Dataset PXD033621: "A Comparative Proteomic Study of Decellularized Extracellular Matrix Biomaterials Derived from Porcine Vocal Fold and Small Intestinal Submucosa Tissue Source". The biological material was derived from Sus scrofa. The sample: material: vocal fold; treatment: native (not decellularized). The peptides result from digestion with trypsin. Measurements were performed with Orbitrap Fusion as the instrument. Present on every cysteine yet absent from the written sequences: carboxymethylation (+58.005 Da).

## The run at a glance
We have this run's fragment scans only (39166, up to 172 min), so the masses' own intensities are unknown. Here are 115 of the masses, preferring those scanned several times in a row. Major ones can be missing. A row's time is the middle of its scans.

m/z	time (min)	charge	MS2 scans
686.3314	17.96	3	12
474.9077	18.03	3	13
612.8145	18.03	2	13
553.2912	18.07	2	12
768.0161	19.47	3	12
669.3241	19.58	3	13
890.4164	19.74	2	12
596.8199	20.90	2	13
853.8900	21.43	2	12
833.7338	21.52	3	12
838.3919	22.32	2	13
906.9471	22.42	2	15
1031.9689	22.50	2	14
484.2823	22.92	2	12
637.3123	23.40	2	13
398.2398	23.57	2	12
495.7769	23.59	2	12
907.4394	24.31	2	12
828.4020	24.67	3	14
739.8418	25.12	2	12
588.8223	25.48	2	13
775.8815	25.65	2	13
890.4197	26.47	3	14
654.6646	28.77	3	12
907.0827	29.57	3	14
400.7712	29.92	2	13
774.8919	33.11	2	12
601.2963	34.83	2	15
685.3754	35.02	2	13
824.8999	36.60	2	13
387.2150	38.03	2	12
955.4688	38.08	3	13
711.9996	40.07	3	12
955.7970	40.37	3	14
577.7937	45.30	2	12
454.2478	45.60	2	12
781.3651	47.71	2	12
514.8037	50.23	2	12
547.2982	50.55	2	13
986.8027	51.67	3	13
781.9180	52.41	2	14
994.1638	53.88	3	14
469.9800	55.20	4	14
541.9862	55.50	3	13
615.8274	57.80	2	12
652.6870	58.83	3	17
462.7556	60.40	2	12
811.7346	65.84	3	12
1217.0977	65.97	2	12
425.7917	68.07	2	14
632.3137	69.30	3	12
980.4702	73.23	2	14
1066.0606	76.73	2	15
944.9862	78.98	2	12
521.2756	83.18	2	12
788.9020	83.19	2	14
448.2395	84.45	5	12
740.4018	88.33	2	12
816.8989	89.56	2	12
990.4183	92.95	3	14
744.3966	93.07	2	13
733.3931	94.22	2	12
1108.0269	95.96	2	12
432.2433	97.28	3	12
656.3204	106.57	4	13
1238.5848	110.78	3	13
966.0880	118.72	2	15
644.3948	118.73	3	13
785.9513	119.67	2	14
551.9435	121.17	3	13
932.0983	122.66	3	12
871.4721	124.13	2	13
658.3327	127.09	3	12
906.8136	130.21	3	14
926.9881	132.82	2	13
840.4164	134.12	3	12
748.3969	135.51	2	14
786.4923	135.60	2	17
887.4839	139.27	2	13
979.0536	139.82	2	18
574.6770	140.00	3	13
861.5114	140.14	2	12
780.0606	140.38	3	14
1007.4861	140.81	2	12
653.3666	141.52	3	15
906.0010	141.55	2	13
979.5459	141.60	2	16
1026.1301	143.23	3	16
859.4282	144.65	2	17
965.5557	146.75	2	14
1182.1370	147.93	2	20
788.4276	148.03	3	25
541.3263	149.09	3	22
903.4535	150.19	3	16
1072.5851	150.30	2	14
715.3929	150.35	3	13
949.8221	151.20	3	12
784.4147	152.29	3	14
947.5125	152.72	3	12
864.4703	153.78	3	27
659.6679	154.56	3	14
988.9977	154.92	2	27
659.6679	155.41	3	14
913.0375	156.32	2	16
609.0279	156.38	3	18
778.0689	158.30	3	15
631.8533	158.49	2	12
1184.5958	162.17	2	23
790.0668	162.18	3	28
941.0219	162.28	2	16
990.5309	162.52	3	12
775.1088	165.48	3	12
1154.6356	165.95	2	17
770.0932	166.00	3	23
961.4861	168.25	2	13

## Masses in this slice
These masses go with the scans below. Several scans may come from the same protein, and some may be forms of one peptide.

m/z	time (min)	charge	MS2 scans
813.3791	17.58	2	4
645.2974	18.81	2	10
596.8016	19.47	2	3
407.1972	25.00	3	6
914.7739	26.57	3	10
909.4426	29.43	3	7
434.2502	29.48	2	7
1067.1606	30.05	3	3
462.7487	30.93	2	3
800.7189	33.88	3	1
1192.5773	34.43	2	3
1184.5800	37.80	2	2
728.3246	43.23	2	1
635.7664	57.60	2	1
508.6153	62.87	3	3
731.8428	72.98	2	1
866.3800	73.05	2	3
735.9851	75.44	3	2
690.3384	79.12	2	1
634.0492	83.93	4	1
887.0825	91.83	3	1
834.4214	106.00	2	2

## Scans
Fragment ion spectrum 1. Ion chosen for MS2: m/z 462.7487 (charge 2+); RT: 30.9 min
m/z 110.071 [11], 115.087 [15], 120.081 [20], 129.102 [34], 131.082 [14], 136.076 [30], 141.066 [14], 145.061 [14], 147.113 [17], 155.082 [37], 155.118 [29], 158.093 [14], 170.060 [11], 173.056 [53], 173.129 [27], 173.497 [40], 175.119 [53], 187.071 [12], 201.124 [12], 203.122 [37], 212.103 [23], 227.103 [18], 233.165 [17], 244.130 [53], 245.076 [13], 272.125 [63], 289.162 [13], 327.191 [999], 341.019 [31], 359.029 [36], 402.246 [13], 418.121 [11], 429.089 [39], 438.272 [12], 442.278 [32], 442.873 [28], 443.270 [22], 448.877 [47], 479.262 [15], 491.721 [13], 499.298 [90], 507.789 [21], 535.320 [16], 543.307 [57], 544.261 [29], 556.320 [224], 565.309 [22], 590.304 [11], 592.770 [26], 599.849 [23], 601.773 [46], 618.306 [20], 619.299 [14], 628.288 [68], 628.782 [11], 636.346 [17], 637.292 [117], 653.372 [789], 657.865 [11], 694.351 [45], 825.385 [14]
Peptide call: DGVPGGPGLR
Certainty: 0.99
Fragment assignments: 145.061 (a2), 155.082 (int. PG), 158.093 (y1-17), 173.056 (b2), 175.119 (y1), 212.103 (int. PGG), 244.130 (a3), 272.125 (b3), 327.191 (y7(2+)), 442.278 (y4), 479.262 (int. PGGPGL), 499.298 (y5), 556.320 (y6), 636.346 (y7-17), 637.292 (b8), 653.372 (y7)

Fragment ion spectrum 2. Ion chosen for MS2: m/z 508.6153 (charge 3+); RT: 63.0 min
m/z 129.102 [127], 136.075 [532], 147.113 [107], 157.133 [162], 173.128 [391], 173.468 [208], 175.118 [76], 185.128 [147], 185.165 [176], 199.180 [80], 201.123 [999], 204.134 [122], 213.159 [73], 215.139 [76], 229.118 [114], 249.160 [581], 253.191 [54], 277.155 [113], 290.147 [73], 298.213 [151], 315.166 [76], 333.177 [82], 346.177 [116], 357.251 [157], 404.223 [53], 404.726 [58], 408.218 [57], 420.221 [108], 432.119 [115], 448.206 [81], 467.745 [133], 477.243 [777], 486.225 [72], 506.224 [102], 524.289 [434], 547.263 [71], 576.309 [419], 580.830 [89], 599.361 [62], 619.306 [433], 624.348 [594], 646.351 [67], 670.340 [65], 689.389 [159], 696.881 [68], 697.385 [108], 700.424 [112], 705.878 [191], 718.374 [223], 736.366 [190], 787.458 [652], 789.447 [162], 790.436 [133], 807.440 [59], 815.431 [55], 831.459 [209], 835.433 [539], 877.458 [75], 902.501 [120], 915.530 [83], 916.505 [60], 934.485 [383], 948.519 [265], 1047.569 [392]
Peptide call: LYSILGSTLKDEGK
Certainty: 0.99
Fragment assignments: 129.102 (y1-18), 136.075 (imm Y), 147.113 (y1), 204.134 (y2), 249.160 (a2), 277.155 (b2), 315.166 (y3-18), 333.177 (y3), 346.177 (b3-18), 448.206 (y4), 467.745 (y9(2+)), 524.289 (y10(2+)), 580.830 (y11(2+)), 624.348 (y12(2+)), 689.389 (y6), 696.881 (y13-18(2+)), 697.385 (y13-18(2+)+i), 705.878 (y13(2+)), 790.436 (y7), 877.458 (y8), 934.485 (y9), 1047.569 (y10)

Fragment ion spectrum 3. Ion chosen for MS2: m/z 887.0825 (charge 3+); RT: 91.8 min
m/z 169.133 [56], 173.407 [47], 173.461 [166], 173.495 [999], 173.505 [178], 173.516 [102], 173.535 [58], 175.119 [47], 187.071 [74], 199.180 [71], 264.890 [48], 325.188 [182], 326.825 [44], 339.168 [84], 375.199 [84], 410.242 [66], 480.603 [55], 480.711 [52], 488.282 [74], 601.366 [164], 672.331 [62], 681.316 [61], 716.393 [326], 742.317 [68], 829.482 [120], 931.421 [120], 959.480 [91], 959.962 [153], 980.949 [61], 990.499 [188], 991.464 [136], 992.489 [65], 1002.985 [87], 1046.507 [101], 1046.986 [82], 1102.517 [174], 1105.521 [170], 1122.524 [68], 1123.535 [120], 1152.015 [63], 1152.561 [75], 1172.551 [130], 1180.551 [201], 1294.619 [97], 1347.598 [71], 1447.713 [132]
Peptide call: EGLGVNEVHYVDNQDCIDLIEAR
Certainty: 0.99
Fragment assignments: 175.119 (y1), 187.071 (b2), 339.168 (b4-18), 375.199 (y3), 488.282 (y4), 601.366 (y5), 681.316 (b7-18), 716.393 (y6), 829.482 (y7), 931.421 (y15(2+)), 980.949 (y16(2+)), 990.499 (y8), 1102.517 (y18(2+)), 1105.521 (y9), 1152.015 (y19(2+)), 1180.551 (y20(2+)), 1294.619 (b12-18), 1347.598 (y11)

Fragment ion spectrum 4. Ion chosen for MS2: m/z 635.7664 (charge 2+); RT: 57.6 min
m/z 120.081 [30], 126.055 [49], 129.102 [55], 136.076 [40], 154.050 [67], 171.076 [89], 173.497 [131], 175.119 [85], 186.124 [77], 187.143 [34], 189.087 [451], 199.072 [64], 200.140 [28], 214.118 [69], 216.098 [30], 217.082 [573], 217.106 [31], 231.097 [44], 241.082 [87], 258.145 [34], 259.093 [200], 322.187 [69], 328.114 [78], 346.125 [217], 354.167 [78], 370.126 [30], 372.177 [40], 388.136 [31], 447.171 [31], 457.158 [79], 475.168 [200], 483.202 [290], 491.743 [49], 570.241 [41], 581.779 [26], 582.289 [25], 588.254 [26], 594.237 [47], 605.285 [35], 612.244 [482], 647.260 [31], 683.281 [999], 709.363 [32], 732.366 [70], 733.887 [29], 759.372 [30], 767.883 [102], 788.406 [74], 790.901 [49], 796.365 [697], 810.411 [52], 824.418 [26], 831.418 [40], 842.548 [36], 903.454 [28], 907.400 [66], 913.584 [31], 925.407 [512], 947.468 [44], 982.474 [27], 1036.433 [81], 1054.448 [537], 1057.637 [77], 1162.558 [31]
Peptide call: SEEELAECFR
Certainty: 0.99
Fragment assignments: 120.081 (imm F), 175.119 (y1), 189.087 (a2), 199.072 (b2-18), 217.082 (b2), 231.097 (int. EE-28), 241.082 (int. EE-18), 259.093 (int. EE), 322.187 (y2), 328.114 (b3-18), 346.125 (b3), 354.167 (int. EEL-18), 370.126 (int. EEE-18), 372.177 (int. EEL), 388.136 (int. EEE), 447.171 (a4), 457.158 (b4-18), 475.168 (b4), 483.202 (y3), 570.241 (b5-18), 588.254 (b5), 594.237 (y4-18), 612.244 (y4), 683.281 (y5), 796.365 (y6), 907.400 (y7-18), 925.407 (y7), 1036.433 (y8-18), 1054.448 (y8)

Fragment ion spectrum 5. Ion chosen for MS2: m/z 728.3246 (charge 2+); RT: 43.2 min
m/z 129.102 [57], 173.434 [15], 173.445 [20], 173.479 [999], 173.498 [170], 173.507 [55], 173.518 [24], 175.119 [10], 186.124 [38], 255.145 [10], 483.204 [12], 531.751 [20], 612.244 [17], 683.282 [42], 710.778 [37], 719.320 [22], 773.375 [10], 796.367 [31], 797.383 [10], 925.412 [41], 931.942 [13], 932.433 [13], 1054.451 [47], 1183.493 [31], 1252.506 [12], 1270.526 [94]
Compared with scan 4, this peptide measures about 185.12 Da heavier. The peaks in common include scan 4's y1, y3, y4, y5, y6, y7 and y8. Moved by the same mass: scan 4's b5 to 773.375 (b7 here).
Peptide call: GKSEEELAECFR
Certainty: 0.99
Fragment assignments: 175.119 (y1), 186.124 (b2), 255.145 (b3-18), 483.204 (y3), 612.244 (y4), 683.282 (y5), 719.320 (p-18(2+)), 773.375 (b7), 796.367 (y6), 925.412 (y7), 1054.451 (y8), 1183.493 (y9), 1252.506 (y10-18), 1270.526 (y10)

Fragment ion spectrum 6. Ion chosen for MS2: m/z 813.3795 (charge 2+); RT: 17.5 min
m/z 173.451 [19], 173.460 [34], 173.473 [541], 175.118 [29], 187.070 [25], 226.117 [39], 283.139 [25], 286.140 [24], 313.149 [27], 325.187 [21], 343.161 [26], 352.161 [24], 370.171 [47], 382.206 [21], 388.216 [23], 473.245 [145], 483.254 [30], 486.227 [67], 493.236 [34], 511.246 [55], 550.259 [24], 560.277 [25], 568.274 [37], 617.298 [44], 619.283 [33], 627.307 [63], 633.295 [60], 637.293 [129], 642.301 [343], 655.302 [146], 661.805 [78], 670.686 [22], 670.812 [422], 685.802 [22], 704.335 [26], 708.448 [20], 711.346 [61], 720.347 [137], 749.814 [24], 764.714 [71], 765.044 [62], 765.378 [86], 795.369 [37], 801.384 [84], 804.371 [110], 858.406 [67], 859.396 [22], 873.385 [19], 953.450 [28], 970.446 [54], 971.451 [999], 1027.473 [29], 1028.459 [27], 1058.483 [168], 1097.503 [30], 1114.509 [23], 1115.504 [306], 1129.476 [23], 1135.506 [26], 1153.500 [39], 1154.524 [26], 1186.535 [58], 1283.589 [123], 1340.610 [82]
Peptide call: GEVGPAGSP(ox)GPSGSP(ox)GQR
Certainty: 0.75
Fragment assignments: 175.118 (y1), 187.070 (b2), 226.117 (int. GPA), 283.139 (int. GPAG), 286.140 (b3), 313.149 (int. PAGS), 325.187 (int. VGPA), 343.161 (b4), 473.245 (y4), 483.254 (a6), 486.227 (y10(2+)), 493.236 (b6-18), 511.246 (b6), 550.259 (b7-18), 560.277 (y5), 568.274 (b7), 617.298 (y6), 627.307 (a8), 633.295 (y14-18(2+)), 637.293 (b8-18), 642.301 (y14(2+)), 655.302 (b8), 661.805 (y15-18(2+)), 670.812 (y15(2+)), 704.335 (y7), 711.346 (y16-18(2+)), 720.347 (y16(2+)), 801.384 (y8), 804.371 (p-18(2+)), 858.406 (y9), 953.450 (y10-18), 971.451 (y10), 1058.483 (y11), 1097.503 (y12-18), 1115.504 (y12), 1135.506 (b14-18), 1153.500 (b14), 1186.535 (y13), 1283.589 (y14), 1340.610 (y15)

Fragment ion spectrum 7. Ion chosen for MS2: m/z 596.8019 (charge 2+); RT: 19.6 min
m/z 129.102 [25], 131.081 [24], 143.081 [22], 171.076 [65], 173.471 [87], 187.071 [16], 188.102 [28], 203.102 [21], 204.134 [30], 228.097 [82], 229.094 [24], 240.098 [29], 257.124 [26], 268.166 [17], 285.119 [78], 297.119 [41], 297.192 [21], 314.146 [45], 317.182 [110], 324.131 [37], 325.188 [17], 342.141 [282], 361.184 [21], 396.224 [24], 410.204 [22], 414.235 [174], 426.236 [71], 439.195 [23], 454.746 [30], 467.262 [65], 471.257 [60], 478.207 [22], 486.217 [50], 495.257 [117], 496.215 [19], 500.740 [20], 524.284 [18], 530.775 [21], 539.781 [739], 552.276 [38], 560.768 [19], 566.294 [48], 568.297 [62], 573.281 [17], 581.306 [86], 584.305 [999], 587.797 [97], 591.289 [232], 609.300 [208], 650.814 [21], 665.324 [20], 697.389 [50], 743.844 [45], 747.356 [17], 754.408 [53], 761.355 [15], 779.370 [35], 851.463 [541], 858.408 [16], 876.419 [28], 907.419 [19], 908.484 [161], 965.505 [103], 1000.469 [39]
Peptide call: GGP(ox)GGPGLP(ox)GPP(ox)GK
Certainty: 0.90
Fragment assignments: 129.102 (y1-18), 143.081 (int. GP(ox)-28), 171.076 (int. GP(ox)), 204.134 (y2), 228.097 (b3), 257.124 (a4), 268.166 (int. PGL), 285.119 (b4), 314.146 (a5), 317.182 (y3), 324.131 (b5-18), 325.188 (int. GPGL), 342.141 (b5), 396.224 (y4-18), 414.235 (y4), 426.236 (y9(2+)), 439.195 (b6), 454.746 (y10(2+)), 471.257 (y5), 478.207 (b7-18), 495.257 (int. P(ox)GGPGL), 496.215 (b7), 539.781 (y12(2+)), 568.297 (y13(2+)), 581.306 (a8), 584.305 (y6), 587.797 (p-18(2+)), 591.289 (b8-18), 609.300 (b8), 697.389 (y7), 754.408 (y8), 761.355 (b10-18), 779.370 (b10), 851.463 (y9), 858.408 (b11-18), 876.419 (b11), 908.484 (y10), 965.505 (y11)

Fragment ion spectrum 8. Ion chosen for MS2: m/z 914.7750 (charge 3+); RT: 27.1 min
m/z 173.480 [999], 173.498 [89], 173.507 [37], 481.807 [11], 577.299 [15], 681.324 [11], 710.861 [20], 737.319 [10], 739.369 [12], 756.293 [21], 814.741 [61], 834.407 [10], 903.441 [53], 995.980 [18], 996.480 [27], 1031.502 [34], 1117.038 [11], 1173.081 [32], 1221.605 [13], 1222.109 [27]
Peptide call: GEGGPP(ox)GIAGQP(ox)GGTGPP(ox)GPP(ox)GP(ox)QGVKGER
Certainty: 0.15
Other possibilities: GEGGPP(ox)GIAGQP(ox)GGTGPP(ox)GP(ox)P(ox)GPQGVKGER (0.15)
Fragment assignments for the leading candidate: 577.299 (y11(2+)), 681.324 (b8), 710.861 (y14(2+)), 739.369 (y15(2+)), 903.441 (y19(2+)), 995.980 (y21(2+)), 996.480 (y21(2+)+i), 1031.502 (y22(2+)), 1173.081 (y25(2+)), 1221.605 (y26(2+)), 1222.109 (y26(2+)+i)

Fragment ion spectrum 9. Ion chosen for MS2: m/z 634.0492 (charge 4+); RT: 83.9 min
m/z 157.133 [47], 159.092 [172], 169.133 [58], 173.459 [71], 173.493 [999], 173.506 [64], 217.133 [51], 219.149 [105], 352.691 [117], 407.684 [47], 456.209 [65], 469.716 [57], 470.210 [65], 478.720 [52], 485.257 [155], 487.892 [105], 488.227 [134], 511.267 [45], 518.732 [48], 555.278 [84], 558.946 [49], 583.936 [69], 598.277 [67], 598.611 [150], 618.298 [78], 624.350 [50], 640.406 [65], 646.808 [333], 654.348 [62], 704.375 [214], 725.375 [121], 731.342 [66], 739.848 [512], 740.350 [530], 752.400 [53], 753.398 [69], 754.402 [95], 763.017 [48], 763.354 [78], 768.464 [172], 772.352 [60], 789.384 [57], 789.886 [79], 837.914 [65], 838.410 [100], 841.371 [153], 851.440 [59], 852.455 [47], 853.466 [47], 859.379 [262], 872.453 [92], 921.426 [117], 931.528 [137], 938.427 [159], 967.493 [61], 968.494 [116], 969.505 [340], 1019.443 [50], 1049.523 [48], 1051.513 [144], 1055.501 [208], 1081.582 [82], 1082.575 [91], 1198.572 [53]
Peptide call: FVIHCNSPVWGADKCEELLEK
Certainty: 0.99
Fragment assignments: 159.092 (imm W), 219.149 (a2), 469.716 (b8-18(2+)), 470.210 (b8-17(2+)), 478.720 (b8(2+)), 511.267 (int. PVWGA), 558.946 (y14(3+)), 618.298 (y10(2+)), 646.808 (y11(2+)), 739.848 (y12(2+)), 740.350 (y12(2+)+i), 763.017 (y19(3+)), 763.354 (y19(3+)+i), 772.352 (b6), 789.384 (y13(2+)), 789.886 (y13(2+)+i), 837.914 (y14(2+)), 838.410 (y14(2+)+i), 841.371 (b7-18), 859.379 (b7), 921.426 (y7), 1049.523 (y8), 1055.501 (b9)

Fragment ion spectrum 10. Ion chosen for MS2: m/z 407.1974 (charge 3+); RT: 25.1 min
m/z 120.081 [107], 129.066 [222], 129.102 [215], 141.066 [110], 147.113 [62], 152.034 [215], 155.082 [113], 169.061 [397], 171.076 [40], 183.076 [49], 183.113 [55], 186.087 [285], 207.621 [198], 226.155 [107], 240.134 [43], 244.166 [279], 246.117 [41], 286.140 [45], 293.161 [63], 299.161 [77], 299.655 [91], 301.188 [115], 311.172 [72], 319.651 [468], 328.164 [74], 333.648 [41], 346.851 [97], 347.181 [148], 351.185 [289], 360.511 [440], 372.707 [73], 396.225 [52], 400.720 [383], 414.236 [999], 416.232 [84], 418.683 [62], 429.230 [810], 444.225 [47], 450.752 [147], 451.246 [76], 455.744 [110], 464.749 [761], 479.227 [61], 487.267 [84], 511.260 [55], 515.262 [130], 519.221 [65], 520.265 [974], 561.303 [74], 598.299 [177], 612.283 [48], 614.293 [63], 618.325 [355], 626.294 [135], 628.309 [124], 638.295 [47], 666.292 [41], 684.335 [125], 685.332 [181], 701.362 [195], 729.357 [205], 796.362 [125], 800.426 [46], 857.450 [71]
Peptide call: GQP(ox)GVM(ox)GFP(ox)GPK
Certainty: 0.70
Fragment assignments: 120.081 (imm F), 129.102 (y1-18), 147.113 (y1), 169.061 (b2-17), 186.087 (b2), 207.621 (y4(2+)), 226.155 (y2-18), 244.166 (y2), 301.188 (y3), 396.225 (y4-18), 414.236 (y4), 561.303 (y5), 618.325 (y6), 701.362 (y7-64), 800.426 (y8-64), 857.450 (y9-64)

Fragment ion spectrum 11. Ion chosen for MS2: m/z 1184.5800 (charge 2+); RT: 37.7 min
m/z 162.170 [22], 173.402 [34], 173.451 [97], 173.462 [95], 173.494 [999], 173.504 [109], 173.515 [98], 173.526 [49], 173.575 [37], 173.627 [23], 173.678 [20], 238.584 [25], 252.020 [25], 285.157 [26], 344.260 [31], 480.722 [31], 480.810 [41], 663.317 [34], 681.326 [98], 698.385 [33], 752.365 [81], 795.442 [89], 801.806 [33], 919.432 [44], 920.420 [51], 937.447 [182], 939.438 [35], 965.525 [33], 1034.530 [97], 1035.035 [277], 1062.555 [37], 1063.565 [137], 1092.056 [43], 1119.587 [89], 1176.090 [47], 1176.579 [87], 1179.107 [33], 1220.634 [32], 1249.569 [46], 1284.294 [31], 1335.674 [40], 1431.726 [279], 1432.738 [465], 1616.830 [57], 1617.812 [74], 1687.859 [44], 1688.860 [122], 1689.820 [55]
Peptide call: GEGGPP(ox)GIAGQPGGTGPP(ox)GPP(ox)GPQGVK
Certainty: 0.35
Fragment assignments: 285.157 (int. QGV), 663.317 (b8-18), 681.326 (b8), 698.385 (y7), 752.365 (b9), 795.442 (y8), 919.432 (b11-18), 920.420 (b11-17), 937.447 (b11), 965.525 (y10), 1034.530 (y23(2+)), 1062.555 (y11), 1119.587 (y12), 1176.090 (p-17(2+)), 1220.634 (y13), 1249.569 (b15), 1431.726 (y16), 1432.738 (y16+i), 1616.830 (y18), 1687.859 (y19)

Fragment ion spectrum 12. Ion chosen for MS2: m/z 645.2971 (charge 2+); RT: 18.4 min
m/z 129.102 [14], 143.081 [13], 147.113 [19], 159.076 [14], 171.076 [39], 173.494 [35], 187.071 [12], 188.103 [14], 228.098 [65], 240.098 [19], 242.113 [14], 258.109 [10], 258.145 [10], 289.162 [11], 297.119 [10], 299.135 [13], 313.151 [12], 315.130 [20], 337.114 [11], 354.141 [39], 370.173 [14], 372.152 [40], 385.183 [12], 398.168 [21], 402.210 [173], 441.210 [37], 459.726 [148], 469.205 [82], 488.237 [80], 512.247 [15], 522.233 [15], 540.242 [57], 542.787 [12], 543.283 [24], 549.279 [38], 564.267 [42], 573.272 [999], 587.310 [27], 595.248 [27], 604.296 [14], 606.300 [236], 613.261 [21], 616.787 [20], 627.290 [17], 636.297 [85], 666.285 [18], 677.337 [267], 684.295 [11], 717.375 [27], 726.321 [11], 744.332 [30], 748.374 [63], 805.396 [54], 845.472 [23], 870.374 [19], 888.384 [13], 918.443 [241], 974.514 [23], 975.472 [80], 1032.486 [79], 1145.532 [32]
Peptide call: GSP(ox)GGP(ox)GAAGFP(ox)GGR
Certainty: 0.75
Fragment assignments: 143.081 (int. AA), 171.076 (int. P(ox)G), 228.098 (int. P(ox)GG), 240.098 (b3-18), 242.113 (int. P(ox)GA), 258.109 (b3), 289.162 (y3), 297.119 (b4-18), 299.135 (int. GP(ox)GA), 313.151 (int. P(ox)GAA), 315.130 (b4), 354.141 (b5-18), 370.173 (int. P(ox)GAAG), 372.152 (b5), 385.183 (y4-17), 398.168 (int. P(ox)GGP(ox)G), 402.210 (y4), 459.726 (y10(2+)), 469.205 (int. P(ox)GGP(ox)GA), 488.237 (y11(2+)), 549.279 (y5), 573.272 (y13(2+)), 595.248 (b8-18), 606.300 (y6), 613.261 (b8), 616.787 (y14(2+)), 636.297 (p-18(2+)), 666.285 (b9-18), 677.337 (y7), 684.295 (b9), 748.374 (y8), 805.396 (y9), 870.374 (b11-18), 888.384 (b11), 918.443 (y10), 975.472 (y11), 1032.486 (y12), 1145.532 (y13)

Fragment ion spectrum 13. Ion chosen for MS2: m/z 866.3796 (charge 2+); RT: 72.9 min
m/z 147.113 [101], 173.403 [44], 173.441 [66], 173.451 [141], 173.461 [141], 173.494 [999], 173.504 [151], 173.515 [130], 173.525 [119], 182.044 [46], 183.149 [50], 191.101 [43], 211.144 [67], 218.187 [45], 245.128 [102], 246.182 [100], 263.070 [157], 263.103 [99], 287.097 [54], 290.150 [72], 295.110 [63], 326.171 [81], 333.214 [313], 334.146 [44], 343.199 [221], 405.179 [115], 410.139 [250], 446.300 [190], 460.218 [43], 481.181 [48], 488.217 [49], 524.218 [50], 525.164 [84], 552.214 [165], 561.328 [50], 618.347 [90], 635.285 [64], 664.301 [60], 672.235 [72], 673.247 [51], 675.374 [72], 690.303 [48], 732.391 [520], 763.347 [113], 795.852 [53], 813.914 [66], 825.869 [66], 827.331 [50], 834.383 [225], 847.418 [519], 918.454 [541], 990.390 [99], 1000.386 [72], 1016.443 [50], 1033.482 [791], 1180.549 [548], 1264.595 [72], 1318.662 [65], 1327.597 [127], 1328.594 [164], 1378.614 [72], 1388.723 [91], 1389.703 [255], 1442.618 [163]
Peptide call: AAFDM(ox)FDADGGGDISVK
Certainty: 0.99
Fragment assignments: 147.113 (y1), 246.182 (y2), 263.070 (int. DM(ox)), 263.103 (int. FD), 287.097 (int. DGGG), 290.150 (b3), 295.110 (int. M(ox)F), 333.214 (y3), 405.179 (b4), 410.139 (int. FDM(ox)), 446.300 (y4), 488.217 (b5-64), 524.218 (a5), 525.164 (int. DM(ox)FD), 552.214 (b5), 561.328 (y5), 618.347 (y6), 635.285 (b6-64), 664.301 (y13(2+)), 675.374 (y7), 732.391 (y8), 834.383 (p-64(2+)), 847.418 (y9), 918.454 (y10), 1000.386 (b9), 1016.443 (y11-17), 1033.482 (y11), 1180.549 (y12), 1327.597 (y13), 1328.594 (y13+i), 1378.614 (y14-64), 1442.618 (y14)

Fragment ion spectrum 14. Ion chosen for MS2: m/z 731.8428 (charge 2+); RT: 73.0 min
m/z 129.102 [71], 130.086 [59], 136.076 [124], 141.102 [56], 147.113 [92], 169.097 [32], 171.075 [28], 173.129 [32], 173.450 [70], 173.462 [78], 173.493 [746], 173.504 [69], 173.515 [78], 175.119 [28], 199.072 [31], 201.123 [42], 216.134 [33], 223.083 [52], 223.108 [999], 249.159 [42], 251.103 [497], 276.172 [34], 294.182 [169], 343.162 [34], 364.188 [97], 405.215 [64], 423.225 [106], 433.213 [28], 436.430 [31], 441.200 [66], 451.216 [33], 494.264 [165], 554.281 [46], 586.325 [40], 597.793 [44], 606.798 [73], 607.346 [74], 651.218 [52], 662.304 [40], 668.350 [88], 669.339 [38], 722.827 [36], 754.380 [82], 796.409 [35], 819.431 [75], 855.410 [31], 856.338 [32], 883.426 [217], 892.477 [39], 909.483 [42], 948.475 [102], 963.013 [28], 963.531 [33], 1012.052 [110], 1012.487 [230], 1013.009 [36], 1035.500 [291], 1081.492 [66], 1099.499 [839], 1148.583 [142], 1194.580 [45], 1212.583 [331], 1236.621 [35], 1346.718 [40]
Peptide call: SYLSEEM(ox)IAEFK
Certainty: 0.99
Fragment assignments: 129.102 (y1-18), 130.086 (y1-17), 136.076 (imm Y), 147.113 (y1), 173.129 (int. LS-28), 201.123 (int. LS), 223.108 (a2), 251.103 (b2), 276.172 (y2-18), 294.182 (y2), 364.188 (b3), 405.215 (y3-18), 423.225 (y3), 433.213 (b4-18), 451.216 (b4), 494.264 (y4), 597.793 (y10-18(2+)), 606.798 (y10(2+)), 607.346 (y5), 754.380 (y6), 819.431 (y7-64), 856.338 (b7), 883.426 (y7), 948.475 (y8-64), 1035.500 (y9-64), 1081.492 (y9-18), 1099.499 (y9), 1148.583 (y10-64), 1194.580 (y10-18), 1212.583 (y10)

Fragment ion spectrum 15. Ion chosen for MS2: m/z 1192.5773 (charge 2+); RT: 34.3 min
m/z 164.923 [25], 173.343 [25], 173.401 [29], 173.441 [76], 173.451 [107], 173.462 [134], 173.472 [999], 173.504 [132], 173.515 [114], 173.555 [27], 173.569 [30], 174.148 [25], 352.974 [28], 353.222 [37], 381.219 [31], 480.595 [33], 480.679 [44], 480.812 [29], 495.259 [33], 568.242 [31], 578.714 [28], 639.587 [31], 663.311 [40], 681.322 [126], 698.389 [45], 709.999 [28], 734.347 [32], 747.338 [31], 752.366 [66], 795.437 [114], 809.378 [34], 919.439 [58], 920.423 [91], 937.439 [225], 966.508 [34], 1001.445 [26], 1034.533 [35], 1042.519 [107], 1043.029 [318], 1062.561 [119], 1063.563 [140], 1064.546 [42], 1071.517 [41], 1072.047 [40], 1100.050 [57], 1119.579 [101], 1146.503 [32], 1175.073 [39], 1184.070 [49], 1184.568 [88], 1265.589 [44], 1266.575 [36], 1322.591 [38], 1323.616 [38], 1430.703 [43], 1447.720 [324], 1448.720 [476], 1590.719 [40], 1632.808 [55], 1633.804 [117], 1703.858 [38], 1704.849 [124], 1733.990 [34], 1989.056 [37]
Peptide call: GEGGPP(ox)GIAGQP(ox)GGTGPP(ox)GPP(ox)GPQGVK
Certainty: 0.30
Fragment assignments: 568.242 (b7), 663.311 (b8-18), 681.322 (b8), 698.389 (y7), 734.347 (b9-18), 752.366 (b9), 795.437 (y8), 809.378 (b10), 919.439 (b11-18), 920.423 (b11-17), 937.439 (b11), 1042.519 (y23(2+)), 1062.561 (y11), 1063.563 (y11+i), 1119.579 (y12), 1146.503 (b14-18), 1184.070 (p-17(2+)), 1184.568 (p-17(2+)+i), 1265.589 (b15), 1322.591 (b16), 1430.703 (y16-17), 1447.720 (y16), 1448.720 (y16+i), 1632.808 (y18), 1703.858 (y19)

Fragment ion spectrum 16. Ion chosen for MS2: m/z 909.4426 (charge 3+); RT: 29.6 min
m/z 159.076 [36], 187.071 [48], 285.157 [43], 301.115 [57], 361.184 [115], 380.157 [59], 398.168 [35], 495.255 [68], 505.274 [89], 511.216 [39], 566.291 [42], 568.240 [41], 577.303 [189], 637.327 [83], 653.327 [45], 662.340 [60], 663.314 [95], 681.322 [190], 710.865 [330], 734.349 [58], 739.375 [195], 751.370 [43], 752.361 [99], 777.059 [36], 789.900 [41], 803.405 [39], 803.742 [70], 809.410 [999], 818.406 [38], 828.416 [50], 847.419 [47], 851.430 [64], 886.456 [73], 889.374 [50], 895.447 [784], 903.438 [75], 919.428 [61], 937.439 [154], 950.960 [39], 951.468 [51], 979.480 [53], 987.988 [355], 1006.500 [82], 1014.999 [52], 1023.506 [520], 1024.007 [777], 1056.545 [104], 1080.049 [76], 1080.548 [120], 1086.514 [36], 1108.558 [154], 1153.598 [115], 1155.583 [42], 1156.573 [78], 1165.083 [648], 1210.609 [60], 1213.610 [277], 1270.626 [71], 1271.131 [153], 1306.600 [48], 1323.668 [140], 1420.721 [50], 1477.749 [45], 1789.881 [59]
Peptide call: GEGGPP(ox)GIAGQPGGTGPP(ox)GPP(ox)GP(ox)QGVKGER
Certainty: 0.70
Fragment assignments: 159.076 (a2), 187.071 (b2), 285.157 (int. QGV), 301.115 (b4), 361.184 (y3), 380.157 (b5-18), 398.168 (b5), 511.216 (b6), 568.240 (b7), 577.303 (y11(2+)), 653.327 (y13-18(2+)), 662.340 (y13(2+)), 663.314 (b8-18), 681.322 (b8), 710.865 (y14(2+)), 734.349 (b9-18), 739.375 (y15(2+)), 752.361 (b9), 789.900 (y16(2+)), 809.410 (y17-18(2+)), 818.406 (y17(2+)), 828.416 (y27(3+)), 847.419 (y28(3+)), 895.447 (y19(2+)), 903.438 (p-18(3+)), 919.428 (b11-18), 937.439 (b11), 950.960 (y20-17(2+)), 951.468 (y20-17(2+)+i), 979.480 (y21-17(2+)), 987.988 (y21(2+)), 1014.999 (y22-17(2+)), 1023.506 (y22(2+)), 1024.007 (y22(2+)+i), 1056.545 (y10), 1080.049 (y23(2+)), 1080.548 (y23(2+)+i), 1108.558 (y24(2+)), 1153.598 (y11), 1156.573 (y25-17(2+)), 1165.083 (y25(2+)), 1210.609 (y12), 1213.610 (y26(2+)), 1270.626 (y28(2+)), 1271.131 (y28(2+)+i), 1306.600 (b16), 1323.668 (y13), 1420.721 (y14), 1477.749 (y15), 1789.881 (y19)

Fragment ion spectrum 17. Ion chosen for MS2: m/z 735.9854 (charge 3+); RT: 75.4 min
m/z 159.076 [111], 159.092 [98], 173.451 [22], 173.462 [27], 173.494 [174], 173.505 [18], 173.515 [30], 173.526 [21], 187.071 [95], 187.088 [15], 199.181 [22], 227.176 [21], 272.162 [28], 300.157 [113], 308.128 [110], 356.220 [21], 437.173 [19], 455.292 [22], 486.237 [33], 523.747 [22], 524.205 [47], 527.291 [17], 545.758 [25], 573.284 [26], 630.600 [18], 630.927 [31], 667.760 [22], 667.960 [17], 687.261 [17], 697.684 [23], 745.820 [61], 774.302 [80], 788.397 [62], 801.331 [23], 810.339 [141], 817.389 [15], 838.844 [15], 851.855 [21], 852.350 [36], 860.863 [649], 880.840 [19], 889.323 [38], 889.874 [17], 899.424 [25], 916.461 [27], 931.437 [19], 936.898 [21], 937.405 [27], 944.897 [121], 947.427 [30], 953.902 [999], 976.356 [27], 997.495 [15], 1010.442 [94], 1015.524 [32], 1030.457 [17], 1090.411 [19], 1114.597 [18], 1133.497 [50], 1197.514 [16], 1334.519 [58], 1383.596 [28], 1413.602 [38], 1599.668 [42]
Peptide call: DAIWTERPFNSDSYSECK
Certainty: 0.99
Fragment assignments: 159.076 (a2), 159.092 (imm W), 187.071 (b2), 272.162 (a3), 300.157 (b3), 308.128 (y2), 437.173 (y3), 486.237 (b4), 524.205 (y4), 667.760 (y11(2+)), 687.261 (y5), 745.820 (y12(2+)), 774.302 (y6), 801.331 (y13-18(2+)), 810.339 (y13(2+)), 851.855 (y14-18(2+)), 852.350 (y14-17(2+)), 860.863 (y14(2+)), 889.323 (y7), 944.897 (y15-18(2+)), 953.902 (y15(2+)), 976.356 (y8), 1010.442 (y16(2+)), 1090.411 (y9), 1334.519 (y11)

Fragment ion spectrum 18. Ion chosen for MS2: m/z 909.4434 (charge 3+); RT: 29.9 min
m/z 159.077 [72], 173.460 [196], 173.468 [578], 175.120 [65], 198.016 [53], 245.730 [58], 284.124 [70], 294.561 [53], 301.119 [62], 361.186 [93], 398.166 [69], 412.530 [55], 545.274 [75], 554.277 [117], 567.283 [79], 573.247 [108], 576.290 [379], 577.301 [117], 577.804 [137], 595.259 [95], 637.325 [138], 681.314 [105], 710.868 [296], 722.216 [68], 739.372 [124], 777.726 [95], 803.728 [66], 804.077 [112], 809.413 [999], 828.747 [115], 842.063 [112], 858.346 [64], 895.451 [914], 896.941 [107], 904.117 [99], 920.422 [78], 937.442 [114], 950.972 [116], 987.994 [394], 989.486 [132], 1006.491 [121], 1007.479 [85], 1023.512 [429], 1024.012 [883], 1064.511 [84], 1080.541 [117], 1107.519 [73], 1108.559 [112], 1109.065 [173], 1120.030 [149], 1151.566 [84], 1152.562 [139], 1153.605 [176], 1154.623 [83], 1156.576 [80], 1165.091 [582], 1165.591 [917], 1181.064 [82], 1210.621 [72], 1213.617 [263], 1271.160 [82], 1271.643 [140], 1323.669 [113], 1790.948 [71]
Peptide call: GEGGPP(ox)GIAGQPGGTGPP(ox)GP(ox)P(ox)GPQGVKGER
Certainty: 0.20
Other possibilities: GEGGPP(ox)GIAGQPGGTGPP(ox)GPP(ox)GP(ox)QGVKGER (0.20)
Fragment assignments for the leading candidate: 159.077 (a2), 175.120 (y1), 284.124 (int. P(ox)GP(ox)), 301.119 (b4), 361.186 (y3), 398.166 (b5), 577.301 (y11(2+)), 577.804 (y11(2+)+i), 681.314 (b8), 710.868 (y14(2+)), 739.372 (y15(2+)), 809.413 (y17-18(2+)), 895.451 (y19(2+)), 920.422 (b11-17), 937.442 (b11), 950.972 (y20-17(2+)), 987.994 (y21(2+)), 1023.512 (y22(2+)), 1024.012 (y22(2+)+i), 1108.559 (y24(2+)), 1109.065 (y24(2+)+i), 1153.605 (y11), 1156.576 (y25-17(2+)), 1165.091 (y25(2+)), 1165.591 (y25(2+)+i), 1210.621 (y12), 1213.617 (y26(2+)), 1323.669 (y13)

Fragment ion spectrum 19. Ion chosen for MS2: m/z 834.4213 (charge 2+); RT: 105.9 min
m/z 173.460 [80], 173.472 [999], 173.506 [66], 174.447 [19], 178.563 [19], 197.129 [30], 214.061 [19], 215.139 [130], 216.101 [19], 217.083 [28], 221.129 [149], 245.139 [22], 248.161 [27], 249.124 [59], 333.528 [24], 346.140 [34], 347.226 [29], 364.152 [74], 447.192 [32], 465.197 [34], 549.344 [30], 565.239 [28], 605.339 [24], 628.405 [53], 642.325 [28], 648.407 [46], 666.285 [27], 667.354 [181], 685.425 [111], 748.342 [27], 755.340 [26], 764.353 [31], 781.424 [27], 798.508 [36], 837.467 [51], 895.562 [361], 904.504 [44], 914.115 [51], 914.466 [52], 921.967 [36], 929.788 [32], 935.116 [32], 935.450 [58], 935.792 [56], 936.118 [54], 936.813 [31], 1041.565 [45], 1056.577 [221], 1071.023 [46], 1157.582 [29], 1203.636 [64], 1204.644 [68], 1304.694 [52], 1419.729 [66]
Peptide call: TFDTFCPLGPALVTK
Certainty: 0.99
Fragment assignments: 221.129 (a2), 248.161 (y2), 249.124 (b2), 346.140 (b3-18), 347.226 (y3), 364.152 (b3), 447.192 (b4-18), 465.197 (b4), 549.344 (int. PLGPAL), 628.405 (y6), 685.425 (y7), 798.508 (y8), 895.562 (y9), 1056.577 (y10), 1203.636 (y11), 1204.644 (y11+i), 1304.694 (y12), 1419.729 (y13)

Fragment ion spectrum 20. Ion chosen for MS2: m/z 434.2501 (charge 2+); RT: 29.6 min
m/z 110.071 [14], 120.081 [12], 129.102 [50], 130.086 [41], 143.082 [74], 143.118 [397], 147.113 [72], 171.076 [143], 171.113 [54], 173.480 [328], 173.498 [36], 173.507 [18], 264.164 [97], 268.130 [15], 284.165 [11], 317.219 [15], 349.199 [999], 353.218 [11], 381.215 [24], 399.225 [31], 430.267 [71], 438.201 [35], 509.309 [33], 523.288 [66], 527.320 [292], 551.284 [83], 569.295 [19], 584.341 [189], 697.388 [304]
Peptide call: GLP(ox)GPP(ox)GLK
Certainty: 0.75
Fragment assignments: 129.102 (y1-18), 130.086 (y1-17), 143.082 (int. P(ox)G-28), 143.118 (a2), 147.113 (y1), 171.076 (int. P(ox)G), 171.113 (b2), 264.164 (y5(2+)), 268.130 (int. P(ox)GP), 317.219 (y3), 349.199 (y7(2+)), 381.215 (int. LP(ox)GP), 430.267 (y4), 438.201 (int. P(ox)GPP(ox)G), 523.288 (a6), 527.320 (y5), 551.284 (b6), 584.341 (y6), 697.388 (y7)

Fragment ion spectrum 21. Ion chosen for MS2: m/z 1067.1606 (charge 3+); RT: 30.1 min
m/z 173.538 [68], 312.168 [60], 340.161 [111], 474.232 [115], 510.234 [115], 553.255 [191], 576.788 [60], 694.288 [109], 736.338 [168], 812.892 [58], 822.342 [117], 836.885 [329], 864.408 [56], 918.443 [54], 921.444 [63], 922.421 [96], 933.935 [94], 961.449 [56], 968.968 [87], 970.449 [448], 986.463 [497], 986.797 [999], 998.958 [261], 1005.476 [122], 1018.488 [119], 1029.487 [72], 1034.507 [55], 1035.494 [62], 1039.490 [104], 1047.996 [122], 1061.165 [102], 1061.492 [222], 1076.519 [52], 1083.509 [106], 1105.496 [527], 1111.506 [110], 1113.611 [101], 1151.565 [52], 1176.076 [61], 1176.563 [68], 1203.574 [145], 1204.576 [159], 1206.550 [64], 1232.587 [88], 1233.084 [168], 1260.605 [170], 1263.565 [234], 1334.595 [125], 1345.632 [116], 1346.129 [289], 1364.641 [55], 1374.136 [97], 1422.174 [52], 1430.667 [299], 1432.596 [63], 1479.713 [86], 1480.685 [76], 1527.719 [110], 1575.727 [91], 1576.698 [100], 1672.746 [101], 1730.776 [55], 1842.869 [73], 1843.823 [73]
Peptide call: GGAGPP(ox)GPEGGKGPAGPP(ox)GP(ox)P(ox)GAAGTP(ox)GLQGM(ox)P(ox)GER
Certainty: 0.35
Fragment assignments: 312.168 (a5), 340.161 (b5), 474.232 (y4), 510.234 (b7), 736.338 (b9), 836.885 (y17(2+)), 961.449 (b12-17), 970.449 (y20(2+)), 998.958 (y21(2+)), 1005.476 (b25(2+)), 1035.494 (b13), 1061.165 (p-18(3+)), 1061.492 (p-17(3+)), 1111.506 (y24(2+)), 1203.574 (b15), 1204.576 (b15+i), 1232.587 (y27(2+)), 1233.084 (y27(2+)+i), 1260.605 (b16), 1345.632 (y29(2+)), 1346.129 (y29(2+)+i), 1374.136 (y30(2+)), 1422.174 (y31-17(2+)), 1430.667 (y31(2+)), 1527.719 (b19), 1672.746 (y17)

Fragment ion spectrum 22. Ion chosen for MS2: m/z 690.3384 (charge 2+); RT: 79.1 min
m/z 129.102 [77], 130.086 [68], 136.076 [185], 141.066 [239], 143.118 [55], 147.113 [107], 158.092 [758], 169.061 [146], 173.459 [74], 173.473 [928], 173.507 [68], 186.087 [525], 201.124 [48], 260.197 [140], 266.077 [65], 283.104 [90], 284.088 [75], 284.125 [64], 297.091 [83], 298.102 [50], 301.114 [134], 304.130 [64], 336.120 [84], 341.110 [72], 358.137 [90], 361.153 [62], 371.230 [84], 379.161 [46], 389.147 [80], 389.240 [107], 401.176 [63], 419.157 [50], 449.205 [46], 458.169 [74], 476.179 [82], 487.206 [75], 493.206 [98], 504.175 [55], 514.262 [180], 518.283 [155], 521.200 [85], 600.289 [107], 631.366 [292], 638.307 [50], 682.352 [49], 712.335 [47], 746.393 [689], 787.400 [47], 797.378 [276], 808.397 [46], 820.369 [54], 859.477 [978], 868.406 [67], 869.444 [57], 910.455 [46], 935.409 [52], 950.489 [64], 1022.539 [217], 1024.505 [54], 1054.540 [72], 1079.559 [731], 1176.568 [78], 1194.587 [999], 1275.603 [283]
Peptide call: NADGYIDLEELK
Certainty: 0.99
Fragment assignments: 129.102 (y1-18), 130.086 (y1-17), 136.076 (imm Y), 147.113 (y1), 158.092 (a2), 169.061 (b2-17), 186.087 (b2), 260.197 (y2), 283.104 (b3-18), 284.088 (b3-17), 301.114 (b3), 336.120 (int. DGY), 341.110 (b4-17), 358.137 (b4), 371.230 (y3-18), 389.240 (y3), 449.205 (int. DGYI), 487.206 (int. DLEE), 493.206 (a5), 504.175 (b5-17), 518.283 (y4), 521.200 (b5), 631.366 (y5), 746.393 (y6), 859.477 (y7), 1022.539 (y8), 1079.559 (y9), 1176.568 (y10-18), 1194.587 (y10)

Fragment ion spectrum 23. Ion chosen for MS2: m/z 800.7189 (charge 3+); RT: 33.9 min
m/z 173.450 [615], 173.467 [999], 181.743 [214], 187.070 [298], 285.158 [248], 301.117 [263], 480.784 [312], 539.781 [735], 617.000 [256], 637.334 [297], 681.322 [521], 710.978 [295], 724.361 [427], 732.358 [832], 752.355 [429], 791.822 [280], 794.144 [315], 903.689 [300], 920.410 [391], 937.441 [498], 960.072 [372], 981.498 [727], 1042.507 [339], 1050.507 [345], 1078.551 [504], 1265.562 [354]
Peptide call: GEGGPP(ox)GIAGQP(ox)GGTGPP(ox)GPP(ox)GP(ox)QGVK
Certainty: 0.15
Other possibilities: GEGGPP(ox)GIAGQP(ox)GGTGPP(ox)GP(ox)P(ox)GPQGVK (0.15)
Fragment assignments for the leading candidate: 187.070 (b2), 301.117 (b4), 539.781 (y11(2+)), 681.322 (b8), 724.361 (a9), 732.358 (y16(2+)), 752.355 (b9), 920.410 (b11-17), 937.441 (b11), 981.498 (y10), 1050.507 (y23(2+)), 1078.551 (y11), 1265.562 (b15)

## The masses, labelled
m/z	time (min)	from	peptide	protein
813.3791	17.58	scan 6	GEVGPAGSP(ox)GPSGSP(ox)GQR (uncertain)	COL3A1, if the peptide is right
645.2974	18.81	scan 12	GSP(ox)GGP(ox)GAAGFP(ox)GGR (uncertain)	COL3A1, if the peptide is right
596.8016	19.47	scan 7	GGP(ox)GGPGLP(ox)GPP(ox)GK	COL3A1
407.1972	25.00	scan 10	GQP(ox)GVM(ox)GFP(ox)GPK (uncertain)	COL3A1, if the peptide is right
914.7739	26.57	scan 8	GEGGPP(ox)GIAGQP(ox)GGTGPP(ox)GPP(ox)GP(ox)QGVKGER (only a guess)	COL3A1, if the peptide is right
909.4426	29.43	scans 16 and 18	GEGGPP(ox)GIAGQPGGTGPP(ox)GPP(ox)GP(ox)QGVKGER (uncertain)	COL3A1, if the peptide is right
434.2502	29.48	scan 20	GLP(ox)GPP(ox)GLK (uncertain)	COL3A1, if the peptide is right
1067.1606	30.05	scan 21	GGAGPP(ox)GPEGGKGPAGPP(ox)GP(ox)P(ox)GAAGTP(ox)GLQGM(ox)P(ox)GER (only a guess)	COL3A1, if the peptide is right
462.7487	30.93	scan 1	DGVPGGPGLR	COL3A1
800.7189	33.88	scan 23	GEGGPP(ox)GIAGQP(ox)GGTGPP(ox)GPP(ox)GP(ox)QGVK (only a guess)	COL3A1, if the peptide is right
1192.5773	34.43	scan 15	GEGGPP(ox)GIAGQP(ox)GGTGPP(ox)GPP(ox)GPQGVK (only a guess)	COL3A1, if the peptide is right
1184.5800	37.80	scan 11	GEGGPP(ox)GIAGQPGGTGPP(ox)GPP(ox)GPQGVK (only a guess)	COL3A1, if the peptide is right
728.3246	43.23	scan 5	GKSEEELAECFR	TNNC2
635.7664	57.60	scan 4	SEEELAECFR	TNNC2
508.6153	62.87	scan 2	LYSILGSTLKDEGK	WDR1
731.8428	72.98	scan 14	SYLSEEM(ox)IAEFK	TNNC2
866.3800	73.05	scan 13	AAFDM(ox)FDADGGGDISVK	TNNC2
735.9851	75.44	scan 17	DAIWTERPFNSDSYSECK	ABI3BP
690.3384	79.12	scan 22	NADGYIDLEELK	TNNC1
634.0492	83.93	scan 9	FVIHCNSPVWGADKCEELLEK	Core histone macro-H2A (A0A480IQL7)
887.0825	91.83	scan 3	EGLGVNEVHYVDNQDCIDLIEAR	MYO6
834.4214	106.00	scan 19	TFDTFCPLGPALVTK	FAHD2A

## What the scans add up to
- Scans 1 and 7: 2 peptides of Collagen type III alpha 1 chain (COL3A1, A0A8D2BLC3). These scans cover residues 533-542 and 603-616 of its 1471 residues. Scans 6, 8, 10, 11, 12, 15, 16, 18, 20, 21 and 23 may belong here too.
- Scans 4, 5, 13 and 14: 4 peptides of Troponin C, skeletal muscle (TNNC2, P02587). These scans cover residues 9-37 and 89-100 of its 159 residues.